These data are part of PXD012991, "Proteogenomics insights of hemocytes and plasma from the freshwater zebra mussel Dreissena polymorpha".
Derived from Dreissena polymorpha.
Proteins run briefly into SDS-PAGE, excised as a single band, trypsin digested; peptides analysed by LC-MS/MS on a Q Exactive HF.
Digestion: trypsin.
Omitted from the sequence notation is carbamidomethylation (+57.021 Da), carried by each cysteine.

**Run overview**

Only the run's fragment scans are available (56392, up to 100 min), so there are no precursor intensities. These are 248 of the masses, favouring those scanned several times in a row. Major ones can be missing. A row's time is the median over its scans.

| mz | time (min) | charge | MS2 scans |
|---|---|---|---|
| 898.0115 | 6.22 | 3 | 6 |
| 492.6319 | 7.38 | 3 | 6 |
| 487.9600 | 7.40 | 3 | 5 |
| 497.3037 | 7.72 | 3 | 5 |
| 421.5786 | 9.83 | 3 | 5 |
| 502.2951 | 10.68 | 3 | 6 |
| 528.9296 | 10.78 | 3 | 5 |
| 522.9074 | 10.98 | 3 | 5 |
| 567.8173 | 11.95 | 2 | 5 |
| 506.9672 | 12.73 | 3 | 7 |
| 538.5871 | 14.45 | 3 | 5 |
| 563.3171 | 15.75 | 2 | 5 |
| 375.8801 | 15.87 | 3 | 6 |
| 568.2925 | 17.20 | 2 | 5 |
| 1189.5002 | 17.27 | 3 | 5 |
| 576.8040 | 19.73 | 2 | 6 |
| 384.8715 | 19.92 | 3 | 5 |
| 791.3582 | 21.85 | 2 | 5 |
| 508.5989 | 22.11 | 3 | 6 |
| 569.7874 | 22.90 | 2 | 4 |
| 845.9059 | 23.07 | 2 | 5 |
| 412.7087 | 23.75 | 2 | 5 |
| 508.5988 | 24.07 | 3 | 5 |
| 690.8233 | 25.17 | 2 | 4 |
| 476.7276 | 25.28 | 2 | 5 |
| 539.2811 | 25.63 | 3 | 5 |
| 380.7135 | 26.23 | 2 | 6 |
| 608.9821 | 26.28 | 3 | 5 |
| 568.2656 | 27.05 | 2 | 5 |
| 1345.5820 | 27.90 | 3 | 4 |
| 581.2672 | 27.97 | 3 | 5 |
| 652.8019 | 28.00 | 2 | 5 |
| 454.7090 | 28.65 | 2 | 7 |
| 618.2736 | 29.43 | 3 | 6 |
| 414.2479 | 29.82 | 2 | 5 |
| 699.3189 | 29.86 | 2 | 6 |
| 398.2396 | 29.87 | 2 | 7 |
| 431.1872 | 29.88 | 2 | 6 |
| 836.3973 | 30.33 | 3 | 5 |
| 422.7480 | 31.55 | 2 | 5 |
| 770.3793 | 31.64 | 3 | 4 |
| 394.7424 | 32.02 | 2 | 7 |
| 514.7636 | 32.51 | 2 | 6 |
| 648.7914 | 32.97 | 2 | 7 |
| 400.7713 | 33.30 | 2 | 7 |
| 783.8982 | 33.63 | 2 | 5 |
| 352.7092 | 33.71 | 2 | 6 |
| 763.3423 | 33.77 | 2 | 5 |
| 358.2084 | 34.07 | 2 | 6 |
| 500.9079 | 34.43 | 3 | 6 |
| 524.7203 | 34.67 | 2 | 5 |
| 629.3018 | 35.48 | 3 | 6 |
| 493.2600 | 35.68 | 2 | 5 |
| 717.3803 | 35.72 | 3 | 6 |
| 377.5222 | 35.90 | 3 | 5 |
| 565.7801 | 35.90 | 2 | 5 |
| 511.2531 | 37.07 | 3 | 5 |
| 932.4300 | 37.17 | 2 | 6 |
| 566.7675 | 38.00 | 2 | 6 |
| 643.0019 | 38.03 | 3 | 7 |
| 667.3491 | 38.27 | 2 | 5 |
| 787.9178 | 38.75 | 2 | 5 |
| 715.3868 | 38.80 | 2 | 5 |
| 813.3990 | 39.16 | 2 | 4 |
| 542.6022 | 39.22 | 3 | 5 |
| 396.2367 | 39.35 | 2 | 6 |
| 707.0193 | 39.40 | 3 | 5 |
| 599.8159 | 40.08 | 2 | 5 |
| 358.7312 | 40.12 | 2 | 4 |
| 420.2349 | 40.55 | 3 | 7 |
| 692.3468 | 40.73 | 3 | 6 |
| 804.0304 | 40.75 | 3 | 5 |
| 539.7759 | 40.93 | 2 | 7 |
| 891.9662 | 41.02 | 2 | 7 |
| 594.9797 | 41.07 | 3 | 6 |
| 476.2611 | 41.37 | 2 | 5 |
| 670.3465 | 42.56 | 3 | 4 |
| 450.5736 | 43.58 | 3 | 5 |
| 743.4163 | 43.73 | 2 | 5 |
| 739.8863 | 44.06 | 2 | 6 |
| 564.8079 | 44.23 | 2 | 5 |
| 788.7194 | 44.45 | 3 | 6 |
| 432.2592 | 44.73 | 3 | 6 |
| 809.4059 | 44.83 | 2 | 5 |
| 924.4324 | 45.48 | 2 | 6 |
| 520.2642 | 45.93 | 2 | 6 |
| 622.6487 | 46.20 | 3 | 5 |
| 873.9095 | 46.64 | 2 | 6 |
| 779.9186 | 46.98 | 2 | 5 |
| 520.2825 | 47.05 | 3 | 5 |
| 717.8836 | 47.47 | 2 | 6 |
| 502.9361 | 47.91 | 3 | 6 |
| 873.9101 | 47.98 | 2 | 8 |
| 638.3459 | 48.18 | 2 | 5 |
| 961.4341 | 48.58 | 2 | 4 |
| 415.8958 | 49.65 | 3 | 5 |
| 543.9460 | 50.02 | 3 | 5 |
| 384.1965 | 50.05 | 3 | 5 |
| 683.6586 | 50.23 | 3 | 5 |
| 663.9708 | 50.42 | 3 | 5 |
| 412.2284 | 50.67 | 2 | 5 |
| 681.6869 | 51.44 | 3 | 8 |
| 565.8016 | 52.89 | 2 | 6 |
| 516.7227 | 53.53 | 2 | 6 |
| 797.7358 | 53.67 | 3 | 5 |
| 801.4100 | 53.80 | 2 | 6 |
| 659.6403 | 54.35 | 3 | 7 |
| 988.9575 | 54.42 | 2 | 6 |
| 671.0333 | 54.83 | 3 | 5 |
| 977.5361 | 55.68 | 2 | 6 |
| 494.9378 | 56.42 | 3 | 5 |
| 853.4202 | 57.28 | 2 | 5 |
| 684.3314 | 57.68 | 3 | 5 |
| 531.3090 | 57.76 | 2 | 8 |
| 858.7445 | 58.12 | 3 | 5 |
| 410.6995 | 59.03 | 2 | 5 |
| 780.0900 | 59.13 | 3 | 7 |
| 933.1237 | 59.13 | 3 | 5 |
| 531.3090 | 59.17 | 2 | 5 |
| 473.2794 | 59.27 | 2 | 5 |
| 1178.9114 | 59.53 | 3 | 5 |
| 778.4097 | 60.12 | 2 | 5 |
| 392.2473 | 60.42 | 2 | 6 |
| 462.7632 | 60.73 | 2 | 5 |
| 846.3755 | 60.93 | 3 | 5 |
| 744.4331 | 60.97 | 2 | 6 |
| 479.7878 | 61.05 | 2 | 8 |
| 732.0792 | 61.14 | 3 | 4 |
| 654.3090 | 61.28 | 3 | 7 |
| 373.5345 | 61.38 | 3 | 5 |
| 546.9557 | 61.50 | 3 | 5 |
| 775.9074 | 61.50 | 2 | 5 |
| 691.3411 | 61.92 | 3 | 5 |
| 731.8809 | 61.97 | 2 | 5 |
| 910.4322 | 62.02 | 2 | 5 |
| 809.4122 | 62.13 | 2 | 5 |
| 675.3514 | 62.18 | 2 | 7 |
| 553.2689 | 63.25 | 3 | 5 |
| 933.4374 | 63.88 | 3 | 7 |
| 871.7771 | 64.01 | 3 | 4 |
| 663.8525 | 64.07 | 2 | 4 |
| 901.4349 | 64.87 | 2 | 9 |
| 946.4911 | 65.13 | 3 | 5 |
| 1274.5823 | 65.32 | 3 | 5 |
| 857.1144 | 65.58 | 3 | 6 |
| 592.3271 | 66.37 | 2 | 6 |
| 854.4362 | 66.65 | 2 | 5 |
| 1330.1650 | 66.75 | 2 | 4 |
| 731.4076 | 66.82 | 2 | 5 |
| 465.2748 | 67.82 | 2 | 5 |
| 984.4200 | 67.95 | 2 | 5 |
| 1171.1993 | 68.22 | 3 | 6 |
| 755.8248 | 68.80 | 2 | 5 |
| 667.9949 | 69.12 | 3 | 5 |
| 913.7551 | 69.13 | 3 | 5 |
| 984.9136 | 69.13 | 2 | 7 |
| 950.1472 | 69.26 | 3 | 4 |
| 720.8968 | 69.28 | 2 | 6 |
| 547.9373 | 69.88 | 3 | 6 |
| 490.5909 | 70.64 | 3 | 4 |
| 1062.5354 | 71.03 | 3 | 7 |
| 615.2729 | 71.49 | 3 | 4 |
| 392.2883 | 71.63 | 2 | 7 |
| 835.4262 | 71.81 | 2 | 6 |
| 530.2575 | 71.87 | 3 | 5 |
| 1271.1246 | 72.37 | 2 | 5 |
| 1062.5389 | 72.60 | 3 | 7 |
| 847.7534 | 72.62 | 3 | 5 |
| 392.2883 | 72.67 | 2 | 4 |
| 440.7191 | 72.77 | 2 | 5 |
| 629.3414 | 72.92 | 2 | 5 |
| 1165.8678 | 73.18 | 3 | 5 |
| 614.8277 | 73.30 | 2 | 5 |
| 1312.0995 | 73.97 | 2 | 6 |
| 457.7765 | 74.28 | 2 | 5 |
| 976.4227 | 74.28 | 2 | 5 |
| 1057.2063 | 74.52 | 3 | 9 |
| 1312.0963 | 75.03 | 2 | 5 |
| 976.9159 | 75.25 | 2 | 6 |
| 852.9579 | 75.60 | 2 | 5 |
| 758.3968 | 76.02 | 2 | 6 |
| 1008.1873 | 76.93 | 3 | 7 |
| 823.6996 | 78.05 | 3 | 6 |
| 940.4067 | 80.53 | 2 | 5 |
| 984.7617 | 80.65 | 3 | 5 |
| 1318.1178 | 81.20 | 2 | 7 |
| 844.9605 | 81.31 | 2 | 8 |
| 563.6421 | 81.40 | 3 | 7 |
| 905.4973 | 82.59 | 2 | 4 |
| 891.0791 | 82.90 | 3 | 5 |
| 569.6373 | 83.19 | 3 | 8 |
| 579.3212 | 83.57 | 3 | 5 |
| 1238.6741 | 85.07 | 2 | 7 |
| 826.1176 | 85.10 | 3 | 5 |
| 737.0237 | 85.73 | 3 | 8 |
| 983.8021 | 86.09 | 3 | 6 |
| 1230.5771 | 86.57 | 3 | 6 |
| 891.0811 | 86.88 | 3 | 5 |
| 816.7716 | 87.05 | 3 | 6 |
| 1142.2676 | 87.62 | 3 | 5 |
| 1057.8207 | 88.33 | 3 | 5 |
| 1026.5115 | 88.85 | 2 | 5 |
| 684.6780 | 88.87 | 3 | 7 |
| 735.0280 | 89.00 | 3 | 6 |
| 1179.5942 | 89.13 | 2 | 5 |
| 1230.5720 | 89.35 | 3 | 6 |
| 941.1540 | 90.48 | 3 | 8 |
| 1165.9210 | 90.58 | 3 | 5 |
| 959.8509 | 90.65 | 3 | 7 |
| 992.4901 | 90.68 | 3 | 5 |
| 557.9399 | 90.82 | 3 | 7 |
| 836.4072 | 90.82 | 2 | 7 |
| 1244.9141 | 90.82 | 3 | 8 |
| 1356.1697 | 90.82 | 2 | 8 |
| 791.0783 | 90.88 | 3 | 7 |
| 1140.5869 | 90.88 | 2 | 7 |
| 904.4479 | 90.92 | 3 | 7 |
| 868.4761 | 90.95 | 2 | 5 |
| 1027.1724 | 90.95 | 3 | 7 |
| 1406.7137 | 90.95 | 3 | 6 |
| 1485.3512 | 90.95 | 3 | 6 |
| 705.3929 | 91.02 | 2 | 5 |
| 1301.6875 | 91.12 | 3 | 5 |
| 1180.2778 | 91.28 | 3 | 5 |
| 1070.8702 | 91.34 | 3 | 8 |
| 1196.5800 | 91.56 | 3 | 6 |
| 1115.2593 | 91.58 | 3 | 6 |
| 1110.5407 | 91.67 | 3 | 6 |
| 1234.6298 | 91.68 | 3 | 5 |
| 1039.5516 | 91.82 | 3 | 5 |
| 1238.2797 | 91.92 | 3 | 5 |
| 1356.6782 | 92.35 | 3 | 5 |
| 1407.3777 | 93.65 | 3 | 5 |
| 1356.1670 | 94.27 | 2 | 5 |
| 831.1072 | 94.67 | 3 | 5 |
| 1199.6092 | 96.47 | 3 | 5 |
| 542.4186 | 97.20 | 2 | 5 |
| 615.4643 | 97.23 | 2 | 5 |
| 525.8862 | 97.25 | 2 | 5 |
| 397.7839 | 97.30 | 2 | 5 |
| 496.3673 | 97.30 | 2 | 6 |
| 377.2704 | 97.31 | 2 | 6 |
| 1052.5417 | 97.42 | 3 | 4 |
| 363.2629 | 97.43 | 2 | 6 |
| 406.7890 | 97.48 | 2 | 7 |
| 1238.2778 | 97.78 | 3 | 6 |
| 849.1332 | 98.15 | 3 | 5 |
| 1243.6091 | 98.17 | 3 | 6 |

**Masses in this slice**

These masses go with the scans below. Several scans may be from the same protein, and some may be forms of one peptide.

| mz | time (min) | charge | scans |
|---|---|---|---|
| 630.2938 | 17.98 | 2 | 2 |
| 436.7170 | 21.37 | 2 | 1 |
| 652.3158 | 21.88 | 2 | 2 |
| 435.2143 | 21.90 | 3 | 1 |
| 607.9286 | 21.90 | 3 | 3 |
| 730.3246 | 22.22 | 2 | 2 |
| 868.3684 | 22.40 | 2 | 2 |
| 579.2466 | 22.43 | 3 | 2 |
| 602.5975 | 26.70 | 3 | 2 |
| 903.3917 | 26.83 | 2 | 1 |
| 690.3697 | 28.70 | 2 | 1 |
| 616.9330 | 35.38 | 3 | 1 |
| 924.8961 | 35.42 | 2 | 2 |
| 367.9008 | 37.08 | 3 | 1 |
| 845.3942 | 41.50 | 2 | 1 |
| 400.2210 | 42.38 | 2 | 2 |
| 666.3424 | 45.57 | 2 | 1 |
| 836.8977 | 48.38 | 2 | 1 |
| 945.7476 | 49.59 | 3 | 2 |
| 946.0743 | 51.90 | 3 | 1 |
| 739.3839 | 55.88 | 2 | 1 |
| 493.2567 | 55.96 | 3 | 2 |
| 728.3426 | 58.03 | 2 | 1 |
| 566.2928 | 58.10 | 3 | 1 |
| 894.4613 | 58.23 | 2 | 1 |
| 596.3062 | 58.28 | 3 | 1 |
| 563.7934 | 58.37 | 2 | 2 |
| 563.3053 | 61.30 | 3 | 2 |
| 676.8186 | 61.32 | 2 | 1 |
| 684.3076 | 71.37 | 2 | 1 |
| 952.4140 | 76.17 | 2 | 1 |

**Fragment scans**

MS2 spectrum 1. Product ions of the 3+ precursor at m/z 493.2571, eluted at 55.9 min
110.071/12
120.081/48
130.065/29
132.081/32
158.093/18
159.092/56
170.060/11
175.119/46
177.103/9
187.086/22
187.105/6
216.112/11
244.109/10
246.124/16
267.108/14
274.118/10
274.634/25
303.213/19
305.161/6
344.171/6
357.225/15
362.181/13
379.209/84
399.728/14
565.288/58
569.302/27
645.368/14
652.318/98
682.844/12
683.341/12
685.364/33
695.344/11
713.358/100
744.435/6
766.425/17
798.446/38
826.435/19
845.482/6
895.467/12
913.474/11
ID: LSRPDSGLSWGFR - 99%
Source protein: PDZ and LIM domain protein Zasp (DPMN_030917, A0A9D4RIS3)
Fragment matches:
175.12 y1
379.21 y3
565.29 y4
652.32 y5
682.84 y12++
357.23 b3
569.30 b5
713.36 b7
826.44 b8
913.47 b9
158.09 y1-NH3
305.16 y2-NH3
362.18 y3-NH3
274.63 y4-NH3++
695.34 b7-H2O
895.47 b9-H2O
685.36 a7
798.45 a8
216.11 WG-CO internal
244.11 WG internal
246.12 SW-CO internal
274.12 SW internal
120.08 immonium F
159.09 immonium W
683.34 y12++ isotope

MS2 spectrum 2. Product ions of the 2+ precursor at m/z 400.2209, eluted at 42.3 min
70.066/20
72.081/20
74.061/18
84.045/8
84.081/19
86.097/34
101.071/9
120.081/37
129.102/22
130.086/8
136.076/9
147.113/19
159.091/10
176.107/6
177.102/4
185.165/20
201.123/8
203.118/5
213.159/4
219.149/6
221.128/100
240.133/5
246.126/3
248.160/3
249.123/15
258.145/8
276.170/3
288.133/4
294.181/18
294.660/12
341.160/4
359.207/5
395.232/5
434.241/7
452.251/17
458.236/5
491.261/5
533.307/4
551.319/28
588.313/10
ID: TFVGTFK - 99%
Source protein: Sm protein B (DPMN_170371, A0A9D4DXQ6)
Fragment matches:
147.11 y1
294.18 y2
395.23 y3
452.25 y4
551.32 y5
249.12 b2
129.10 y1-H2O
130.09 y1-NH3
276.17 y2-H2O
434.24 y4-H2O
533.31 y5-H2O
74.06 a1
221.13 a2
240.13 VGT-H2O internal
258.15 VGT internal
72.08 immonium V
84.08 immonium K-NH3
120.08 immonium F

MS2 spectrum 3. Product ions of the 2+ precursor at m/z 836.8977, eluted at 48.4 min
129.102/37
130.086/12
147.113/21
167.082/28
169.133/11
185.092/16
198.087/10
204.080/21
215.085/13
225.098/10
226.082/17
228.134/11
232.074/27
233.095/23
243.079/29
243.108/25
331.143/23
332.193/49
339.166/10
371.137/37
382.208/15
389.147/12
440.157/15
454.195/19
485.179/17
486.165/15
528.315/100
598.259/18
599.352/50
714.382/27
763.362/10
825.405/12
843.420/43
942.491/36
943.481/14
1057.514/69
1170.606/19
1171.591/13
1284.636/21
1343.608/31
ID: EMQNLDVEDAPVGQK - 99%
Source protein: PDZ and LIM domain protein Zasp (DPMN_030917, A0A9D4RIS3)
Fragment matches:
147.11 y1
332.19 y3
528.32 y5
599.35 y6
714.38 y7
843.42 y8
942.49 y9
1057.51 y10
1170.61 y11
1284.64 y12
389.15 b3
129.10 y1-H2O
130.09 y1-NH3
825.41 y8-H2O
763.36 y14-H2O++
243.08 b2-H2O
371.14 b3-H2O
485.18 b4-H2O
486.17 b4-NH3
598.26 b5-H2O
233.10 a2
228.13 NL internal
243.11 QN internal
382.21 PVGQ internal

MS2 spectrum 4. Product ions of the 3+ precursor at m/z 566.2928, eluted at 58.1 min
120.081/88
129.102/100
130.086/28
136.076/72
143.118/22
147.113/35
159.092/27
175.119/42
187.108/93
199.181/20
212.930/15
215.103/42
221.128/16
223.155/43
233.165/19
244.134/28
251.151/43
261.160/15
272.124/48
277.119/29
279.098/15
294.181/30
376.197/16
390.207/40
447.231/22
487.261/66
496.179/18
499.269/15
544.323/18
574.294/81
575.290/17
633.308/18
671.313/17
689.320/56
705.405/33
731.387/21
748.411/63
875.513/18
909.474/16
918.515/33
ID: LKFEIYDVDSPSQR - 90%
Source protein: C2 domain-containing protein (DPMN_004836, A0A9D4MSB7)
Fragment matches:
175.12 y1
390.21 y3
487.26 y4
244.13 y4++
574.29 y5
689.32 y6
909.47 b7
671.31 y6-H2O
272.12 SPS internal
120.08 immonium F
136.08 immonium Y

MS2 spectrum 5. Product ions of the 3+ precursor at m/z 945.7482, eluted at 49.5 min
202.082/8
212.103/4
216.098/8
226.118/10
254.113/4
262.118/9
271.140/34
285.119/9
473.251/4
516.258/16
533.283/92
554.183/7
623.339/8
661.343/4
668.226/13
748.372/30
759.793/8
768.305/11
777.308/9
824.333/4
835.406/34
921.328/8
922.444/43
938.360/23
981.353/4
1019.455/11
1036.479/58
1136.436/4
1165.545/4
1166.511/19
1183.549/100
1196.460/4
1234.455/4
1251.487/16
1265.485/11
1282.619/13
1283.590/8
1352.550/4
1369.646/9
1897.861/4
ID: NGVNGDEHDPTDTNSVFNSSSQPGGFR - 99%
Source protein: PDZ and LIM domain protein Zasp (DPMN_030917, A0A9D4RIS3)
Fragment matches:
533.28 y5
661.34 y6
748.37 y7
835.41 y8
922.44 y9
1036.48 y10
1183.55 y11
1282.62 y12
1369.65 y13
1897.86 y18
271.14 b3
938.36 b9
1251.49 b12
777.31 b15++
516.26 y5-NH3
1019.46 y10-NH3
1165.55 y11-H2O
1166.51 y11-NH3
254.11 b3-NH3
921.33 b9-NH3
1234.46 b12-NH3
768.31 b15-H2O++
202.08 NS internal
212.10 PGG internal
216.10 TN internal
226.12 QP internal
262.12 FN internal

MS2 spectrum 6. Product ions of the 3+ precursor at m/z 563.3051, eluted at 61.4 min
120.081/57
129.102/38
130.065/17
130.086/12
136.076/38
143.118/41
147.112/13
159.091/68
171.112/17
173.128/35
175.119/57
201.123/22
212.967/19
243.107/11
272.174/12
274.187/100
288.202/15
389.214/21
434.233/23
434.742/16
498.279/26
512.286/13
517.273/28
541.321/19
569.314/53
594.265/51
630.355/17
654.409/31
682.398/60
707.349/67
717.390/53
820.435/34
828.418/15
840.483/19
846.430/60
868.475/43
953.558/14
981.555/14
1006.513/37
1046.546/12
ID: GLQNVQSIESLQDVR isolated at M+2 - 90%
Source protein: PDZ and LIM domain protein Zasp (DPMN_030917, A0A9D4RIS3)
Fragment matches:
175.12 y1
274.19 y2
389.21 y3
517.27 y4
630.36 y5
717.39 y6
846.43 y7
1046.55 y9
171.11 b2
512.29 b5
828.42 y7-H2O
143.12 a2

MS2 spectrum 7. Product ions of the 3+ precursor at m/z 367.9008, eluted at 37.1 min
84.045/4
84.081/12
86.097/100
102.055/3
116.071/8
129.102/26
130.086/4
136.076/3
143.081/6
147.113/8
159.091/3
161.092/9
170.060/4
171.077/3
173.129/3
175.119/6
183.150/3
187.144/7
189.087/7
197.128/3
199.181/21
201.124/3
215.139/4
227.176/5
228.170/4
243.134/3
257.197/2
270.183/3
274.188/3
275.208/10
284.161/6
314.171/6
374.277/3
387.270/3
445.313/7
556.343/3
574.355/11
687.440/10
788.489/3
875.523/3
ID: LLSTLEAVKK - 99%
Source protein: Protein disulfide-isomerase (DPMN_149511, A0A9D4J4R7)
Fragment matches:
147.11 y1
275.21 y2
374.28 y3
445.31 y4
574.36 y5
687.44 y6
788.49 y7
875.52 y8
227.18 b2
129.10 y1-H2O
130.09 y1-NH3
257.20 y2-H2O
556.34 y5-H2O
199.18 a2
161.09 ST-CO internal
171.08 ST-H2O internal
173.13 LS-CO internal
187.14 TL-CO internal
189.09 ST internal
197.13 TL-H2O internal
201.12 LS internal
215.14 TL internal
228.17 VK internal
243.13 LE internal
314.17 LEA internal
84.05 immonium E-H2O
84.08 immonium K-NH3
86.10 immonium L/I
102.06 immonium E

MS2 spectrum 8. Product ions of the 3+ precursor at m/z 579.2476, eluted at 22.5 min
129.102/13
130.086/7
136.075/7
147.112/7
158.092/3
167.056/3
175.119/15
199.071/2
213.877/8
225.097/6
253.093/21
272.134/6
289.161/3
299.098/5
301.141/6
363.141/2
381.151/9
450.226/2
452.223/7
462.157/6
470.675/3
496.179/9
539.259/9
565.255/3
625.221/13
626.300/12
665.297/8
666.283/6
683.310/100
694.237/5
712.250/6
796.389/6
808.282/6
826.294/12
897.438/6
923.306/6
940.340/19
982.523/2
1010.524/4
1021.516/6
ID: DHQDESNNIGSSYNR - 99%
Source protein: PDZ and LIM domain protein Zasp (DPMN_030917, A0A9D4RIS3)
Fragment matches:
175.12 y1
289.16 y2
452.22 y3
539.26 y4
683.31 y6
796.39 y7
253.09 b2
381.15 b3
496.18 b4
625.22 b5
712.25 b6
826.29 b7
940.34 b8
470.68 b8++
158.09 y1-NH3
272.13 y2-NH3
665.30 y6-H2O
666.28 y6-NH3
363.14 b3-H2O
694.24 b6-H2O
808.28 b7-H2O
923.31 b8-NH3
462.16 b8-NH3++
225.10 a2
136.08 immonium Y

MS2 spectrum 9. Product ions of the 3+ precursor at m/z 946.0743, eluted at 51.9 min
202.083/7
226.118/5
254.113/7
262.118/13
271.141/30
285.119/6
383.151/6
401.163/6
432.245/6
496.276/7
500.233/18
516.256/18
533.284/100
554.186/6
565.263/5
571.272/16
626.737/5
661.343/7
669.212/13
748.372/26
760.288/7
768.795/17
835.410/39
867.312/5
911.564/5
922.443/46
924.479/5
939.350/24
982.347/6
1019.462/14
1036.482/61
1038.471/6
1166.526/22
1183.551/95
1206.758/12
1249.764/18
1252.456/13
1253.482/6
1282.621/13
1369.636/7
Against scan 5, this peptide measures about 0.98 Da heavier. Shared peaks include scan 5's y6, y7, y8, y9, y10, y11, y12 and y13. Shifted by that mass: that scan's b9 to 939.35, b12 to 1252.46.
ID: NGVN[+0.9840]GDEHDPTDTNSVFNSSSQPGGFR - 80%
Source protein: PDZ and LIM domain protein Zasp (DPMN_030917, A0A9D4RIS3), if the peptide is right
Fragment matches:
533.28 y5
661.34 y6
748.37 y7
835.41 y8
922.44 y9
1036.48 y10
1183.55 y11
1282.62 y12
1369.64 y13
271.14 b3
939.35 b9
1252.46 b12
626.74 b12++
516.26 y5-NH3
1019.46 y10-NH3
1166.53 y11-NH3
254.11 b3-NH3
768.80 b15-H2O++
202.08 NS internal
226.12 QP internal
262.12 FN internal

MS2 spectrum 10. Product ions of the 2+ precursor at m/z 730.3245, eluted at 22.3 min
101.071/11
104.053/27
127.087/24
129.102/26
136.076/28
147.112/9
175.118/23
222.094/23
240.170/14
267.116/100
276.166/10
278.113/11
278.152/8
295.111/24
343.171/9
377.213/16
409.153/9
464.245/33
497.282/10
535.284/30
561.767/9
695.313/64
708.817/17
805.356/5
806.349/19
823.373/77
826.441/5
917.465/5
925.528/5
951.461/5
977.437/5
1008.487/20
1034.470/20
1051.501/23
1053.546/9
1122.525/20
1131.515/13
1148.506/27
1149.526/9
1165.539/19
ID: MYNGK[+43.0058]QCASTTR - 90%
Source protein: Cellulase (DPMN_050895, A0A9D4HNF6)
Fragment matches:
175.12 y1
276.17 y2
377.21 y3
464.25 y4
535.28 y5
695.31 y6
823.37 y7
1051.50 y9
1165.54 y10
295.11 b2
409.15 b3
805.36 y7-H2O
806.35 y7-NH3
977.44 y8-NH3
1034.47 y9-NH3
1148.51 y10-NH3
267.12 a2
278.11 YN internal
343.17 NGK[+43.0058] internal
101.07 immonium Q
104.05 immonium M
136.08 immonium Y

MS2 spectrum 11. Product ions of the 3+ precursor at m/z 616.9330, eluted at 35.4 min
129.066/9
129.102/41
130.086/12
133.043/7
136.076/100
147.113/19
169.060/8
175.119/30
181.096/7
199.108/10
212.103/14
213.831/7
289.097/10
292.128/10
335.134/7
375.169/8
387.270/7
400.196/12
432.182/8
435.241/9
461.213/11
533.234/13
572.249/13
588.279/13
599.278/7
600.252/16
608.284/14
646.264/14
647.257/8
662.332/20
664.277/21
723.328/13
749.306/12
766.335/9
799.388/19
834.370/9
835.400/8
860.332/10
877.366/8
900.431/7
ID: TPNYGMYQQCQCK[+43.0058]K - 40%
Source protein: Cellulase (DPMN_050895, A0A9D4HNF6), if the peptide is right
Fragment matches:
147.11 y1
766.34 y5
199.11 b2
533.23 b5
664.28 b6
129.10 y1-H2O
130.09 y1-NH3
461.21 y3-NH3
749.31 y5-NH3
877.37 y6-NH3
181.10 b2-H2O
646.26 b6-H2O
212.10 PN internal
289.10 QC internal
292.13 YQ internal
335.13 NYG internal
375.17 PNY internal
133.04 immonium C(cam)
136.08 immonium Y

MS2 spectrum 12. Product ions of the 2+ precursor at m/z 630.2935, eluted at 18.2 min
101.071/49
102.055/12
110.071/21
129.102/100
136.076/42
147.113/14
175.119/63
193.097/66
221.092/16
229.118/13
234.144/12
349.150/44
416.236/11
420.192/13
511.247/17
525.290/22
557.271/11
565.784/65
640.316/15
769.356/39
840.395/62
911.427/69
ID: GYQAAEDNVHR - 99%
Source protein: Uncharacterized protein (DPMN_190489, A0A9D4DWA8)
Fragment matches:
175.12 y1
525.29 y4
640.32 y5
769.36 y6
840.40 y7
911.43 y8
221.09 b2
349.15 b3
420.19 b4
511.25 y9-H2O++
193.10 a2
101.07 immonium Q
102.06 immonium E
110.07 immonium H
136.08 immonium Y

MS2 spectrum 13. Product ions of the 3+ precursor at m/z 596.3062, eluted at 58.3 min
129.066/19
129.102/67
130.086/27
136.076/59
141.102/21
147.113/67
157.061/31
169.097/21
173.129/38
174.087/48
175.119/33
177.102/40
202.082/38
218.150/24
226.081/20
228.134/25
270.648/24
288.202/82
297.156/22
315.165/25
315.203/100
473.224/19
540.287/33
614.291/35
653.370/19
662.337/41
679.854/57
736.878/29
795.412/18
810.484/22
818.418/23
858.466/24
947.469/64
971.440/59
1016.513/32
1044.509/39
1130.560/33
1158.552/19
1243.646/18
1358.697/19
ID: NSLNPTWRPFCVPAK - 99%
Source protein: C2 domain-containing protein (DPMN_004836, A0A9D4MSB7)
Fragment matches:
147.11 y1
218.15 y2
315.20 y3
818.42 y7
1358.70 y11
679.85 y11++
736.88 y12++
202.08 b2
315.17 b3
129.10 y1-H2O
130.09 y1-NH3
1243.65 y10-H2O
297.16 b3-H2O
174.09 a2
Likely also present: VRNDELEDYLHDIR (3+), giving y1 175.12, y2 288.20, y4 540.29, b5 614.29, y5 653.37, b8 971.44

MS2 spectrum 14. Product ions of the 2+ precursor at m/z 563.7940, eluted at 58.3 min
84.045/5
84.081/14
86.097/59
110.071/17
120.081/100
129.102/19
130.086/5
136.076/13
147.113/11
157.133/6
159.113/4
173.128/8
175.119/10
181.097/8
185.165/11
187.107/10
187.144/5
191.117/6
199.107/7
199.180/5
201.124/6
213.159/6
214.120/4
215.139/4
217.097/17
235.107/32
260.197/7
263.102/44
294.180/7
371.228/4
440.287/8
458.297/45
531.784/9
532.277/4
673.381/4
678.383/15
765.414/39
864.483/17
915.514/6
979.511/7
ID: FDVSGYPTLK - 99%
Source protein: Protein disulfide-isomerase (DPMN_149511, A0A9D4J4R7)
Fragment matches:
147.11 y1
260.20 y2
458.30 y4
678.38 y6
765.41 y7
864.48 y8
979.51 y9
263.10 b2
129.10 y1-H2O
130.09 y1-NH3
440.29 y4-H2O
235.11 a2
159.11 VS-CO internal
181.10 PT-H2O internal
187.11 VS internal
187.14 TL-CO internal
199.11 PT internal
215.14 TL internal
84.08 immonium K-NH3
86.10 immonium L/I
120.08 immonium F
136.08 immonium Y

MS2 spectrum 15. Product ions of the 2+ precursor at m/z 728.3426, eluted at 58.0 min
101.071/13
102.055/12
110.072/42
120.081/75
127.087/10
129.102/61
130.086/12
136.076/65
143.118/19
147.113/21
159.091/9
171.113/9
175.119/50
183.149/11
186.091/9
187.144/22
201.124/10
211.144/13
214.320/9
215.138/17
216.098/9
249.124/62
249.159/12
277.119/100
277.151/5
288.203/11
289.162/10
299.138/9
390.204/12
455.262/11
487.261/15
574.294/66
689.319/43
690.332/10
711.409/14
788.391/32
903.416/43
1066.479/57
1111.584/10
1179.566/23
Compared with scan 4, the neutral mass is about 241.19 Da lighter. The peaks in common include scan 4's y1, y4, y5 and y6.
ID: FEIYDVDSPSQR - 99%
Source protein: C2 domain-containing protein (DPMN_004836, A0A9D4MSB7)
Fragment matches:
175.12 y1
487.26 y4
574.29 y5
689.32 y6
788.39 y7
903.42 y8
1179.57 y10
277.12 b2
390.20 b3
1066.48 b9
249.12 a2
216.10 SQ internal
101.07 immonium Q
102.06 immonium E
120.08 immonium F
136.08 immonium Y

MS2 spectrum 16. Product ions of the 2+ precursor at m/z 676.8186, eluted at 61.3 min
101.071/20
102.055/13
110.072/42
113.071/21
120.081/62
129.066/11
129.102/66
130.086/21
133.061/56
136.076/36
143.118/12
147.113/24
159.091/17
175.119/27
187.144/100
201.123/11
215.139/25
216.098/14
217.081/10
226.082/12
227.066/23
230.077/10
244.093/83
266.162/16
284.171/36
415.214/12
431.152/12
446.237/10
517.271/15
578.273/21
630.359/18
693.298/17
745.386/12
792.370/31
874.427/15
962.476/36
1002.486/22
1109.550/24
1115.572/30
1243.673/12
ID: DQFGIVDYMHK - 99%
Source protein: Protein disulfide-isomerase (DPMN_149511, A0A9D4J4R7)
Fragment matches:
147.11 y1
284.17 y2
415.21 y3
578.27 y4
693.30 y5
792.37 y6
962.48 y8
1109.55 y9
244.09 b2
129.10 y1-H2O
130.09 y1-NH3
266.16 y2-H2O
226.08 b2-H2O
227.07 b2-NH3
431.15 b4-NH3
216.10 a2
446.24 QFGI internal
101.07 immonium Q
110.07 immonium H
120.08 immonium F
136.08 immonium Y

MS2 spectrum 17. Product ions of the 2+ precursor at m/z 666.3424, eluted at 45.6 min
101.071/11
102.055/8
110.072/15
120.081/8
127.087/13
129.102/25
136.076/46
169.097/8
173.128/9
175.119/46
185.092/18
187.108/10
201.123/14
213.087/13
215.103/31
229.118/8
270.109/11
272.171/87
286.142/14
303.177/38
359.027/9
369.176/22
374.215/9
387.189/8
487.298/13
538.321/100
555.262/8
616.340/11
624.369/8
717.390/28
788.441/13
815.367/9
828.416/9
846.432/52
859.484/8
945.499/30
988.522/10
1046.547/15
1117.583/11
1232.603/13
ID: VDATVETELAQR - 99%
Source protein: Protein disulfide-isomerase (DPMN_149511, A0A9D4J4R7)
Fragment matches:
175.12 y1
303.18 y2
374.22 y3
487.30 y4
616.34 y5
717.39 y6
846.43 y7
945.50 y8
1046.55 y9
1117.58 y10
1232.60 y11
215.10 b2
286.14 b3
387.19 b4
828.42 y7-H2O
369.18 b4-H2O
187.11 a2
173.13 TV-CO internal
201.12 TV internal
229.12 VE internal
101.07 immonium Q
102.06 immonium E

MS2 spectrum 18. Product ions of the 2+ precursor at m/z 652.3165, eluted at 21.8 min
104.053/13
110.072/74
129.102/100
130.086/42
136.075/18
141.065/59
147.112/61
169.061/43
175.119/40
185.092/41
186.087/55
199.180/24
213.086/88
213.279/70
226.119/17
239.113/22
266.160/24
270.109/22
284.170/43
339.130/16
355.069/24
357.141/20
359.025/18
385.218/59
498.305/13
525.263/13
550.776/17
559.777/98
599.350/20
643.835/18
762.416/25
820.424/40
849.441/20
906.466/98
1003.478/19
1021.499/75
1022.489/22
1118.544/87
ID: ANPDGSYTITHK - 99%
Source protein: C2 domain-containing protein (DPMN_004836, A0A9D4MSB7)
Fragment matches:
147.11 y1
284.17 y2
385.22 y3
498.31 y4
599.35 y5
762.42 y6
849.44 y7
906.47 y8
1021.50 y9
1118.54 y10
559.78 y10++
186.09 b2
129.10 y1-H2O
130.09 y1-NH3
266.16 y2-H2O
1003.48 y9-H2O
550.78 y10-H2O++
169.06 b2-NH3
185.09 PD-CO internal
213.09 PD internal
239.11 TH internal
270.11 PDG internal
357.14 PDGS internal
110.07 immonium H
136.08 immonium Y

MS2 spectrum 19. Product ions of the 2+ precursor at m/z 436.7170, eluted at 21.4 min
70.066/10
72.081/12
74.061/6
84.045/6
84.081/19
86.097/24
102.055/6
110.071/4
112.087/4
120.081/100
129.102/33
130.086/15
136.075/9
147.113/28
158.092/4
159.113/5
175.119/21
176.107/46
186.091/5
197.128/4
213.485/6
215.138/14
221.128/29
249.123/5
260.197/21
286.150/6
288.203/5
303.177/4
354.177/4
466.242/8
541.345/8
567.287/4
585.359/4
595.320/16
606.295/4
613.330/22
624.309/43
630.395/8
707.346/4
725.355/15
ID: FTGTYQR - 99%
Source protein: PDZ and LIM domain protein Zasp (DPMN_030917, A0A9D4RIS3)
Fragment matches:
175.12 y1
303.18 y2
466.24 y3
567.29 y4
624.31 y5
725.36 y6
249.12 b2
158.09 y1-NH3
286.15 y2-NH3
606.30 y5-H2O
707.35 y6-H2O
354.18 y6-H2O++
221.13 a2
74.06 immonium T
84.05 immonium Q-NH3
112.09 immonium R-NH3
120.08 immonium F
136.08 immonium Y

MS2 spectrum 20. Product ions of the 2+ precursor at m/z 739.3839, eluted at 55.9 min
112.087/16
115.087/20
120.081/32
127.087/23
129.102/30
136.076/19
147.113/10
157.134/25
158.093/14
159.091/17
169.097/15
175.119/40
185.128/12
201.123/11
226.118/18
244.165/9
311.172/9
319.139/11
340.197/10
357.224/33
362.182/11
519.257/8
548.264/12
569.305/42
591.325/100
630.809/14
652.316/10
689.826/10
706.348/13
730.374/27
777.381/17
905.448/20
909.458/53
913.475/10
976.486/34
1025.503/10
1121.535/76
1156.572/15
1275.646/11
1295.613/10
Same neutral mass as scan 1, in a different charge state and at about the same time. Recurring here: that scan's b3, b5, b9, y1 and y5.
ID: LSRPDSGLSWGFR - 99%
Source protein: PDZ and LIM domain protein Zasp (DPMN_030917, A0A9D4RIS3)
Fragment matches:
175.12 y1
652.32 y5
909.46 y8
1121.54 y10
201.12 b2
357.22 b3
569.31 b5
913.48 b9
1156.57 b11
158.09 y1-NH3
362.18 y3-NH3
548.26 y4-NH3
630.81 y11-NH3++
340.20 b3-NH3
730.37 p-H2O++
112.09 immonium R-NH3
120.08 immonium F
159.09 immonium W

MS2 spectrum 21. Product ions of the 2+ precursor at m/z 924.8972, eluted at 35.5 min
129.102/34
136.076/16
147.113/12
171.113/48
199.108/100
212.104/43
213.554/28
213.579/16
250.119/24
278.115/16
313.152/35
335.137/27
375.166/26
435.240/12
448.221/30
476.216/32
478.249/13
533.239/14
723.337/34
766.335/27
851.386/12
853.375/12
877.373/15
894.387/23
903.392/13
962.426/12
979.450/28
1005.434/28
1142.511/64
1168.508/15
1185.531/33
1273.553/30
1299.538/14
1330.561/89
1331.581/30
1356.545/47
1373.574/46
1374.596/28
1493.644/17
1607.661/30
ID: unidentified

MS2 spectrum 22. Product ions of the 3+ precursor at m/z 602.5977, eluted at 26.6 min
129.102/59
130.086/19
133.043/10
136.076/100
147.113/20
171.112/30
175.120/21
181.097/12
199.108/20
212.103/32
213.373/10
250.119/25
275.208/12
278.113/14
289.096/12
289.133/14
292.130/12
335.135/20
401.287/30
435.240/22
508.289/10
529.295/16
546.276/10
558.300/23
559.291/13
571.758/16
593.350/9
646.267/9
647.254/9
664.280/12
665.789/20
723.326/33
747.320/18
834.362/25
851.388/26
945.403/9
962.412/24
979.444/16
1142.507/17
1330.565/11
ID: TPNYGMYQQCQCKK - 99%
Source protein: Cellulase (DPMN_050895, A0A9D4HNF6)
Fragment matches:
147.11 y1
275.21 y2
435.24 y3
723.33 y5
851.39 y6
979.44 y7
1142.51 y8
571.76 y8++
1330.57 y10
665.79 y10++
747.32 y11++
199.11 b2
664.28 b6
129.10 y1-H2O
130.09 y1-NH3
546.28 y4-NH3
834.36 y6-NH3
962.41 y7-NH3
181.10 b2-H2O
646.27 b6-H2O
647.25 b6-NH3
171.11 a2
212.10 PN internal
250.12 NY-CO internal
278.11 NY internal
289.10 QC internal
289.13 CK internal
292.13 YQ internal
335.14 NYG internal
133.04 immonium C(cam)
136.08 immonium Y

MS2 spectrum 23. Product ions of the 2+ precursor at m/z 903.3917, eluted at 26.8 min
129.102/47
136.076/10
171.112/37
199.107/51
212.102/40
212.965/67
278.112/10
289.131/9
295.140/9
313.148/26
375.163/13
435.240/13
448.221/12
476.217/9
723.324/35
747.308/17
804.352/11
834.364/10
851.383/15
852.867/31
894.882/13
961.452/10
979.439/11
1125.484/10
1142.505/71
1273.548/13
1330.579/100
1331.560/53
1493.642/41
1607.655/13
Same neutral mass as scan 22, at another charge and at about the same time. The peaks in common include that scan's b2, y3, y5, y6, y7, y8, y10 and y11++.
ID: TPNYGMYQQCQCKK - 99%
Source protein: Cellulase (DPMN_050895, A0A9D4HNF6)
Fragment matches:
435.24 y3
723.32 y5
851.38 y6
979.44 y7
1142.51 y8
1273.55 y9
1330.58 y10
1493.64 y11
747.31 y11++
1607.66 y12
804.35 y12++
852.87 y13++
199.11 b2
313.15 b3
476.22 b4
129.10 y1-H2O
834.36 y6-NH3
1125.48 y8-NH3
295.14 b3-H2O
171.11 a2
448.22 a4
894.88 p-NH3++
212.10 PN internal
278.11 NY internal
289.13 CK internal
375.16 PNY internal
136.08 immonium Y

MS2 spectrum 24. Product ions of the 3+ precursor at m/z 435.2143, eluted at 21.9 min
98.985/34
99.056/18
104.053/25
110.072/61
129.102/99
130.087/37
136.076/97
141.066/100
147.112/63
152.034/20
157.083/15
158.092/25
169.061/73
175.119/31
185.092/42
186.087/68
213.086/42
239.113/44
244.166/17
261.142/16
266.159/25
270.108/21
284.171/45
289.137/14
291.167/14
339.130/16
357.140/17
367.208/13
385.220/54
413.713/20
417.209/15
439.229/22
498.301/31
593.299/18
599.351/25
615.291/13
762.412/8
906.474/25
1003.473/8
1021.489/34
The same neutral mass as scan 18, in a different charge state and at about the same time. Shared peaks include that scan's y1, y2, y3, y4, y5, y6, y8 and y9.
ID: ANPDGSYTITHK - 99%
Source protein: C2 domain-containing protein (DPMN_004836, A0A9D4MSB7)
Fragment matches:
147.11 y1
284.17 y2
385.22 y3
498.30 y4
599.35 y5
762.41 y6
906.47 y8
1021.49 y9
186.09 b2
129.10 y1-H2O
130.09 y1-NH3
266.16 y2-H2O
367.21 y3-H2O
1003.47 y9-H2O
169.06 b2-NH3
158.09 a2
185.09 PD-CO internal
213.09 PD internal
239.11 TH internal
270.11 PDG internal
357.14 PDGS internal
110.07 immonium H
136.08 immonium Y

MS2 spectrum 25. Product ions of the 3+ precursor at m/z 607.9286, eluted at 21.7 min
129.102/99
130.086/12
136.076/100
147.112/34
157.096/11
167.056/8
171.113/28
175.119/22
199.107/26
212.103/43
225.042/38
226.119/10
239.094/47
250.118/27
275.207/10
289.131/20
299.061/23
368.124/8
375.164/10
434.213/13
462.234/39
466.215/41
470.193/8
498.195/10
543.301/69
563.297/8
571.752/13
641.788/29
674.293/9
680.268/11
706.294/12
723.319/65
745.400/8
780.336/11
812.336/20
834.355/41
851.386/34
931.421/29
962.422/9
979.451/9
Relative to scan 22, this peptide measures about 15.99 Da heavier. Recurring here: that scan's b2, y1, y2, y5, y6, y7 and y8++. Moved by the same mass: scan 22's b6 to 680.27.
ID: TPNYGM[+15.9949]YQQCQCKK - 99%
Source protein: Cellulase (DPMN_050895, A0A9D4HNF6)
Fragment matches:
147.11 y1
275.21 y2
563.30 y4
723.32 y5
851.39 y6
979.45 y7
571.75 y8++
812.34 y12++
199.11 b2
680.27 b6
129.10 y1-H2O
130.09 y1-NH3
706.29 y5-NH3
834.36 y6-NH3
962.42 y7-NH3
780.34 y12-CH4SO++
171.11 a2
212.10 PN internal
289.13 CK internal
368.12 YGM[+15.9949] internal
375.16 PNY internal
136.08 immonium Y

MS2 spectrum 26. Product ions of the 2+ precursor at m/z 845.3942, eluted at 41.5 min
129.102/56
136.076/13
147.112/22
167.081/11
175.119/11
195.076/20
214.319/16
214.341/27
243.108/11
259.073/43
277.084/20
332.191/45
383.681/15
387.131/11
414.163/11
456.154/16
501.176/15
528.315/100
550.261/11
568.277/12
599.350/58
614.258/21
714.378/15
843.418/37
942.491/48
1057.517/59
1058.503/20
ID: EM[+15.9949]QNLDVEDAPVGQK isolated at M+1 - 99%
Source protein: PDZ and LIM domain protein Zasp (DPMN_030917, A0A9D4RIS3)
Fragment matches:
147.11 y1
332.19 y3
528.32 y5
599.35 y6
714.38 y7
843.42 y8
942.49 y9
1057.52 y10
277.08 b2
129.10 y1-H2O
259.07 b2-H2O
387.13 b3-H2O
501.18 b4-H2O
614.26 b5-H2O
243.11 QN internal

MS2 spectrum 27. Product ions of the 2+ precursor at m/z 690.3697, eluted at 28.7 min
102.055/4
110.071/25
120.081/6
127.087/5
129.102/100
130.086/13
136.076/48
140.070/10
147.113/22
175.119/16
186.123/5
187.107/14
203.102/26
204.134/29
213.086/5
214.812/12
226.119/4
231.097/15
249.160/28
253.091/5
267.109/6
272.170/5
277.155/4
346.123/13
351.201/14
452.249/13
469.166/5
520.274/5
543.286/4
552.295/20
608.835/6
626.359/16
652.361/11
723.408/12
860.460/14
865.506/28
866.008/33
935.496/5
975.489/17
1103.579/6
ID: YLKDHATVTFGK - 99%
Source protein: Protein disulfide-isomerase (DPMN_149511, A0A9D4J4R7)
Fragment matches:
147.11 y1
204.13 y2
351.20 y3
452.25 y4
652.36 y6
723.41 y7
860.46 y8
975.49 y9
1103.58 y10
552.30 y10++
608.84 y11++
277.16 b2
520.27 b4
129.10 y1-H2O
130.09 y1-NH3
186.12 y2-H2O
187.11 y2-NH3
543.29 y10-H2O++
249.16 a2
253.09 DH internal
110.07 immonium H
120.08 immonium F
136.08 immonium Y

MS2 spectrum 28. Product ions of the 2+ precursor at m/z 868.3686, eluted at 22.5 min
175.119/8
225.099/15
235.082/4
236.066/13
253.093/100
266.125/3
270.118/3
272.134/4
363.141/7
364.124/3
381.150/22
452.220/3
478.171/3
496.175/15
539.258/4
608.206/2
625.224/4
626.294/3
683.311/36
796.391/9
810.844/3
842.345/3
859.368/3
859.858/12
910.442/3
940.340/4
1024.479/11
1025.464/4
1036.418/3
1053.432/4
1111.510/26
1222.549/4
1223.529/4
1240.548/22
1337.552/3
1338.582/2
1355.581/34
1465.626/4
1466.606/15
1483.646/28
The same neutral mass as scan 8, in a different charge state and at about the same time. Shared peaks include scan 8's b4, b5, b8, y1, y3, y4, y6 and y7.
ID: DHQDESNNIGSSYNR - 99%
Source protein: PDZ and LIM domain protein Zasp (DPMN_030917, A0A9D4RIS3)
Fragment matches:
175.12 y1
452.22 y3
539.26 y4
626.29 y5
683.31 y6
796.39 y7
910.44 y8
1024.48 y9
1111.51 y10
1240.55 y11
1355.58 y12
1483.65 y13
810.84 y14++
253.09 b2
381.15 b3
496.18 b4
625.22 b5
940.34 b8
1053.43 b9
272.13 y2-NH3
1222.55 y11-H2O
1223.53 y11-NH3
1337.55 y12-H2O
1338.58 y12-NH3
1465.63 y13-H2O
1466.61 y13-NH3
235.08 b2-H2O
363.14 b3-H2O
364.12 b3-NH3
478.17 b4-H2O
608.21 b5-NH3
225.10 a2
859.37 p-H2O++
859.86 p-NH3++
266.13 HQ internal

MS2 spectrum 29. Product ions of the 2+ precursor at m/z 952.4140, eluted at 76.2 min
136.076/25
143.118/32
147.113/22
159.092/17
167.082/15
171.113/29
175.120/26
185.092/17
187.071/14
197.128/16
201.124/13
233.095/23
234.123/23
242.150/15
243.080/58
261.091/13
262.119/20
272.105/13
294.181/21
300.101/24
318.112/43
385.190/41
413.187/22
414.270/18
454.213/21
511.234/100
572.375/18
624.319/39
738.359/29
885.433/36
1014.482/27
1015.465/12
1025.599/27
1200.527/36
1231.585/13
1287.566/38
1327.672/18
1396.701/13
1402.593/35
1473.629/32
ID: EMGLADSGEEFNIGCFK - 99%
Source protein: Protein disulfide-isomerase (DPMN_149511, A0A9D4J4R7)
Fragment matches:
147.11 y1
294.18 y2
454.21 y3
511.23 y4
624.32 y5
738.36 y6
885.43 y7
1014.48 y8
1200.53 y10
1287.57 y11
1402.59 y12
1473.63 y13
261.09 b2
318.11 b3
243.08 b2-H2O
300.10 b3-H2O
413.19 b4-H2O
233.10 a2
143.12 GL-CO internal
171.11 GL internal
187.07 AD internal
234.12 FN-CO internal
242.15 GLA internal
262.12 FN internal

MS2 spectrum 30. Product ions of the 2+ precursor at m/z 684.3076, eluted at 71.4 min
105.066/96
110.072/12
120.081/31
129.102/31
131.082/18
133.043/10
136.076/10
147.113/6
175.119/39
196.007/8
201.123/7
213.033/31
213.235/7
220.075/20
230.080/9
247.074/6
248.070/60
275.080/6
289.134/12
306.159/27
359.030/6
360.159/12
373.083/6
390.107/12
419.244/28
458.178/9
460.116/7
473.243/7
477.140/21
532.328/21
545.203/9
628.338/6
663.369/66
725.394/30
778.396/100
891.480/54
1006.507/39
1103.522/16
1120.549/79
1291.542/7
ID: SCNDIDMLIMR - 99%
Source protein: PDZ and LIM domain protein Zasp (DPMN_030917, A0A9D4RIS3)
Fragment matches:
175.12 y1
306.16 y2
419.24 y3
532.33 y4
663.37 y5
778.40 y6
891.48 y7
1006.51 y8
1120.55 y9
248.07 b2
477.14 b4
289.13 y2-NH3
1103.52 y9-NH3
460.12 b4-NH3
220.08 a2
247.07 DM internal
275.08 CN internal
360.16 IDM internal
390.11 CND internal
473.24 IDML internal
133.04 immonium C(cam)

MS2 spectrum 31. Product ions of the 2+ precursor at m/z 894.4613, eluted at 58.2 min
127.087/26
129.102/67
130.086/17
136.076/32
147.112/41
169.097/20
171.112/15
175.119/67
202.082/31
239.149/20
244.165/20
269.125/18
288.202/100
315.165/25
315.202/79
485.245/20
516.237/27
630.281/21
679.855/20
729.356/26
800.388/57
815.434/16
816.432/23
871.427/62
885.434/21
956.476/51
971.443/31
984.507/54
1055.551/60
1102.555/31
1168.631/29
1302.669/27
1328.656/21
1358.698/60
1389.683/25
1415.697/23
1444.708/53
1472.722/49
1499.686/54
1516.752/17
ID: NSLNPTWRPFCVPAK isolated at M+1 - 85%
Source protein: C2 domain-containing protein (DPMN_004836, A0A9D4MSB7)
Fragment matches:
147.11 y1
315.20 y3
1358.70 y11
679.86 y11++
202.08 b2
315.17 b3
485.25 b8++
129.10 y1-H2O
130.09 y1-NH3
885.43 p-NH3++

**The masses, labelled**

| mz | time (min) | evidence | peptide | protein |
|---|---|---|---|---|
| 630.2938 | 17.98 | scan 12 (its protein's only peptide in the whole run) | GYQAAEDNVHR | Uncharacterized protein (A0A9D4DWA8) (rests on one peptide) |
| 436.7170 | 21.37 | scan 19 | FTGTYQR | PDZ and LIM domain protein Zasp (A0A9D4RIS3) |
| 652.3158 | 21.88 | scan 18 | ANPDGSYTITHK | C2 domain-containing protein (A0A9D4MSB7) |
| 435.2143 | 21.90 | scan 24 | ANPDGSYTITHK | C2 domain-containing protein (A0A9D4MSB7) |
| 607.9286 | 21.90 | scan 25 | TPNYGM[+15.9949]YQQCQCKK | Cellulase (A0A9D4HNF6) |
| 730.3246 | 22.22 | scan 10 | MYNGK[+43.0058]QCASTTR | Cellulase (A0A9D4HNF6) |
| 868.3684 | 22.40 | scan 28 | DHQDESNNIGSSYNR | PDZ and LIM domain protein Zasp (A0A9D4RIS3) |
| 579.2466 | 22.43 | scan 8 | DHQDESNNIGSSYNR | PDZ and LIM domain protein Zasp (A0A9D4RIS3) |
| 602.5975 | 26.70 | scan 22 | TPNYGMYQQCQCKK | Cellulase (A0A9D4HNF6) |
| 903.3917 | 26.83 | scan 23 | TPNYGMYQQCQCKK | Cellulase (A0A9D4HNF6) |
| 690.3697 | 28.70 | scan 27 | YLKDHATVTFGK | Protein disulfide-isomerase (A0A9D4J4R7) |
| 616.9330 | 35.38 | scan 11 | TPNYGMYQQCQCK[+43.0058]K (only a guess) | Cellulase (A0A9D4HNF6), if the peptide is right |
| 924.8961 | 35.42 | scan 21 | unknown | - |
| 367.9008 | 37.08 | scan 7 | LLSTLEAVKK | Protein disulfide-isomerase (A0A9D4J4R7) |
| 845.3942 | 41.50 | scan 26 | EM[+15.9949]QNLDVEDAPVGQK isolated at M+1 | PDZ and LIM domain protein Zasp (A0A9D4RIS3) |
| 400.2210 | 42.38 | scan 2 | TFVGTFK | Sm protein B (A0A9D4DXQ6) |
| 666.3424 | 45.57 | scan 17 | VDATVETELAQR | Protein disulfide-isomerase (A0A9D4J4R7) |
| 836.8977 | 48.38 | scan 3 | EMQNLDVEDAPVGQK | PDZ and LIM domain protein Zasp (A0A9D4RIS3) |
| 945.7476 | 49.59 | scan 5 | NGVNGDEHDPTDTNSVFNSSSQPGGFR | PDZ and LIM domain protein Zasp (A0A9D4RIS3) |
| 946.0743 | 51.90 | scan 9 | NGVN[+0.9840]GDEHDPTDTNSVFNSSSQPGGFR (uncertain) | PDZ and LIM domain protein Zasp (A0A9D4RIS3), if the peptide is right |
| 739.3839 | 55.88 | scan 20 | LSRPDSGLSWGFR | PDZ and LIM domain protein Zasp (A0A9D4RIS3) |
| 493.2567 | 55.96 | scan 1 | LSRPDSGLSWGFR | PDZ and LIM domain protein Zasp (A0A9D4RIS3) |
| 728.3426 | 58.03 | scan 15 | FEIYDVDSPSQR | C2 domain-containing protein (A0A9D4MSB7) |
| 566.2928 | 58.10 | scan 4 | LKFEIYDVDSPSQR | C2 domain-containing protein (A0A9D4MSB7) |
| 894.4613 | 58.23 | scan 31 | NSLNPTWRPFCVPAK isolated at M+1 | C2 domain-containing protein (A0A9D4MSB7) |
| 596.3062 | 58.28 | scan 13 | NSLNPTWRPFCVPAK | C2 domain-containing protein (A0A9D4MSB7) |
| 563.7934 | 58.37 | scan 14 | FDVSGYPTLK | Protein disulfide-isomerase (A0A9D4J4R7) |
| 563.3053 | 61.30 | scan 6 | GLQNVQSIESLQDVR isolated at M+2 | PDZ and LIM domain protein Zasp (A0A9D4RIS3) |
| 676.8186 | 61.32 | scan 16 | DQFGIVDYMHK | Protein disulfide-isomerase (A0A9D4J4R7) |
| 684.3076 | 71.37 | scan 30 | SCNDIDMLIMR | PDZ and LIM domain protein Zasp (A0A9D4RIS3) |
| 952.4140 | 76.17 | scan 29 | EMGLADSGEEFNIGCFK | Protein disulfide-isomerase (A0A9D4J4R7) |

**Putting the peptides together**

- Scans 1, 3, 5, 6, 8, 19, 20, 26, 28 and 30: 7 peptides of PDZ and LIM domain protein Zasp (DPMN_030917, A0A9D4RIS3). These scans cover residues 13-25, 81-91, 135-149, 227-248 and 293-334 of its 427 residues. Scan 9 may belong here too.
- Scans 4, 13, 15, 18, 24 and 31: 4 peptides of C2 domain-containing protein (DPMN_004836, A0A9D4MSB7). These scans cover residues 60-73, 152-163 and 169-183 of its 492 residues.
- Scans 7, 14, 16, 17, 27 and 29: 6 peptides of Protein disulfide-isomerase (DPMN_149511, A0A9D4J4R7). These scans cover residues 238-259, 274-284, 292-301, 468-484 and 632-643 of its 649 residues.
- Scans 10, 22, 23 and 25: 2 peptides of Cellulase (DPMN_050895, A0A9D4HNF6). These scans cover residues 29-40 and 185-198 of its 206 residues. Scan 11 may belong here too.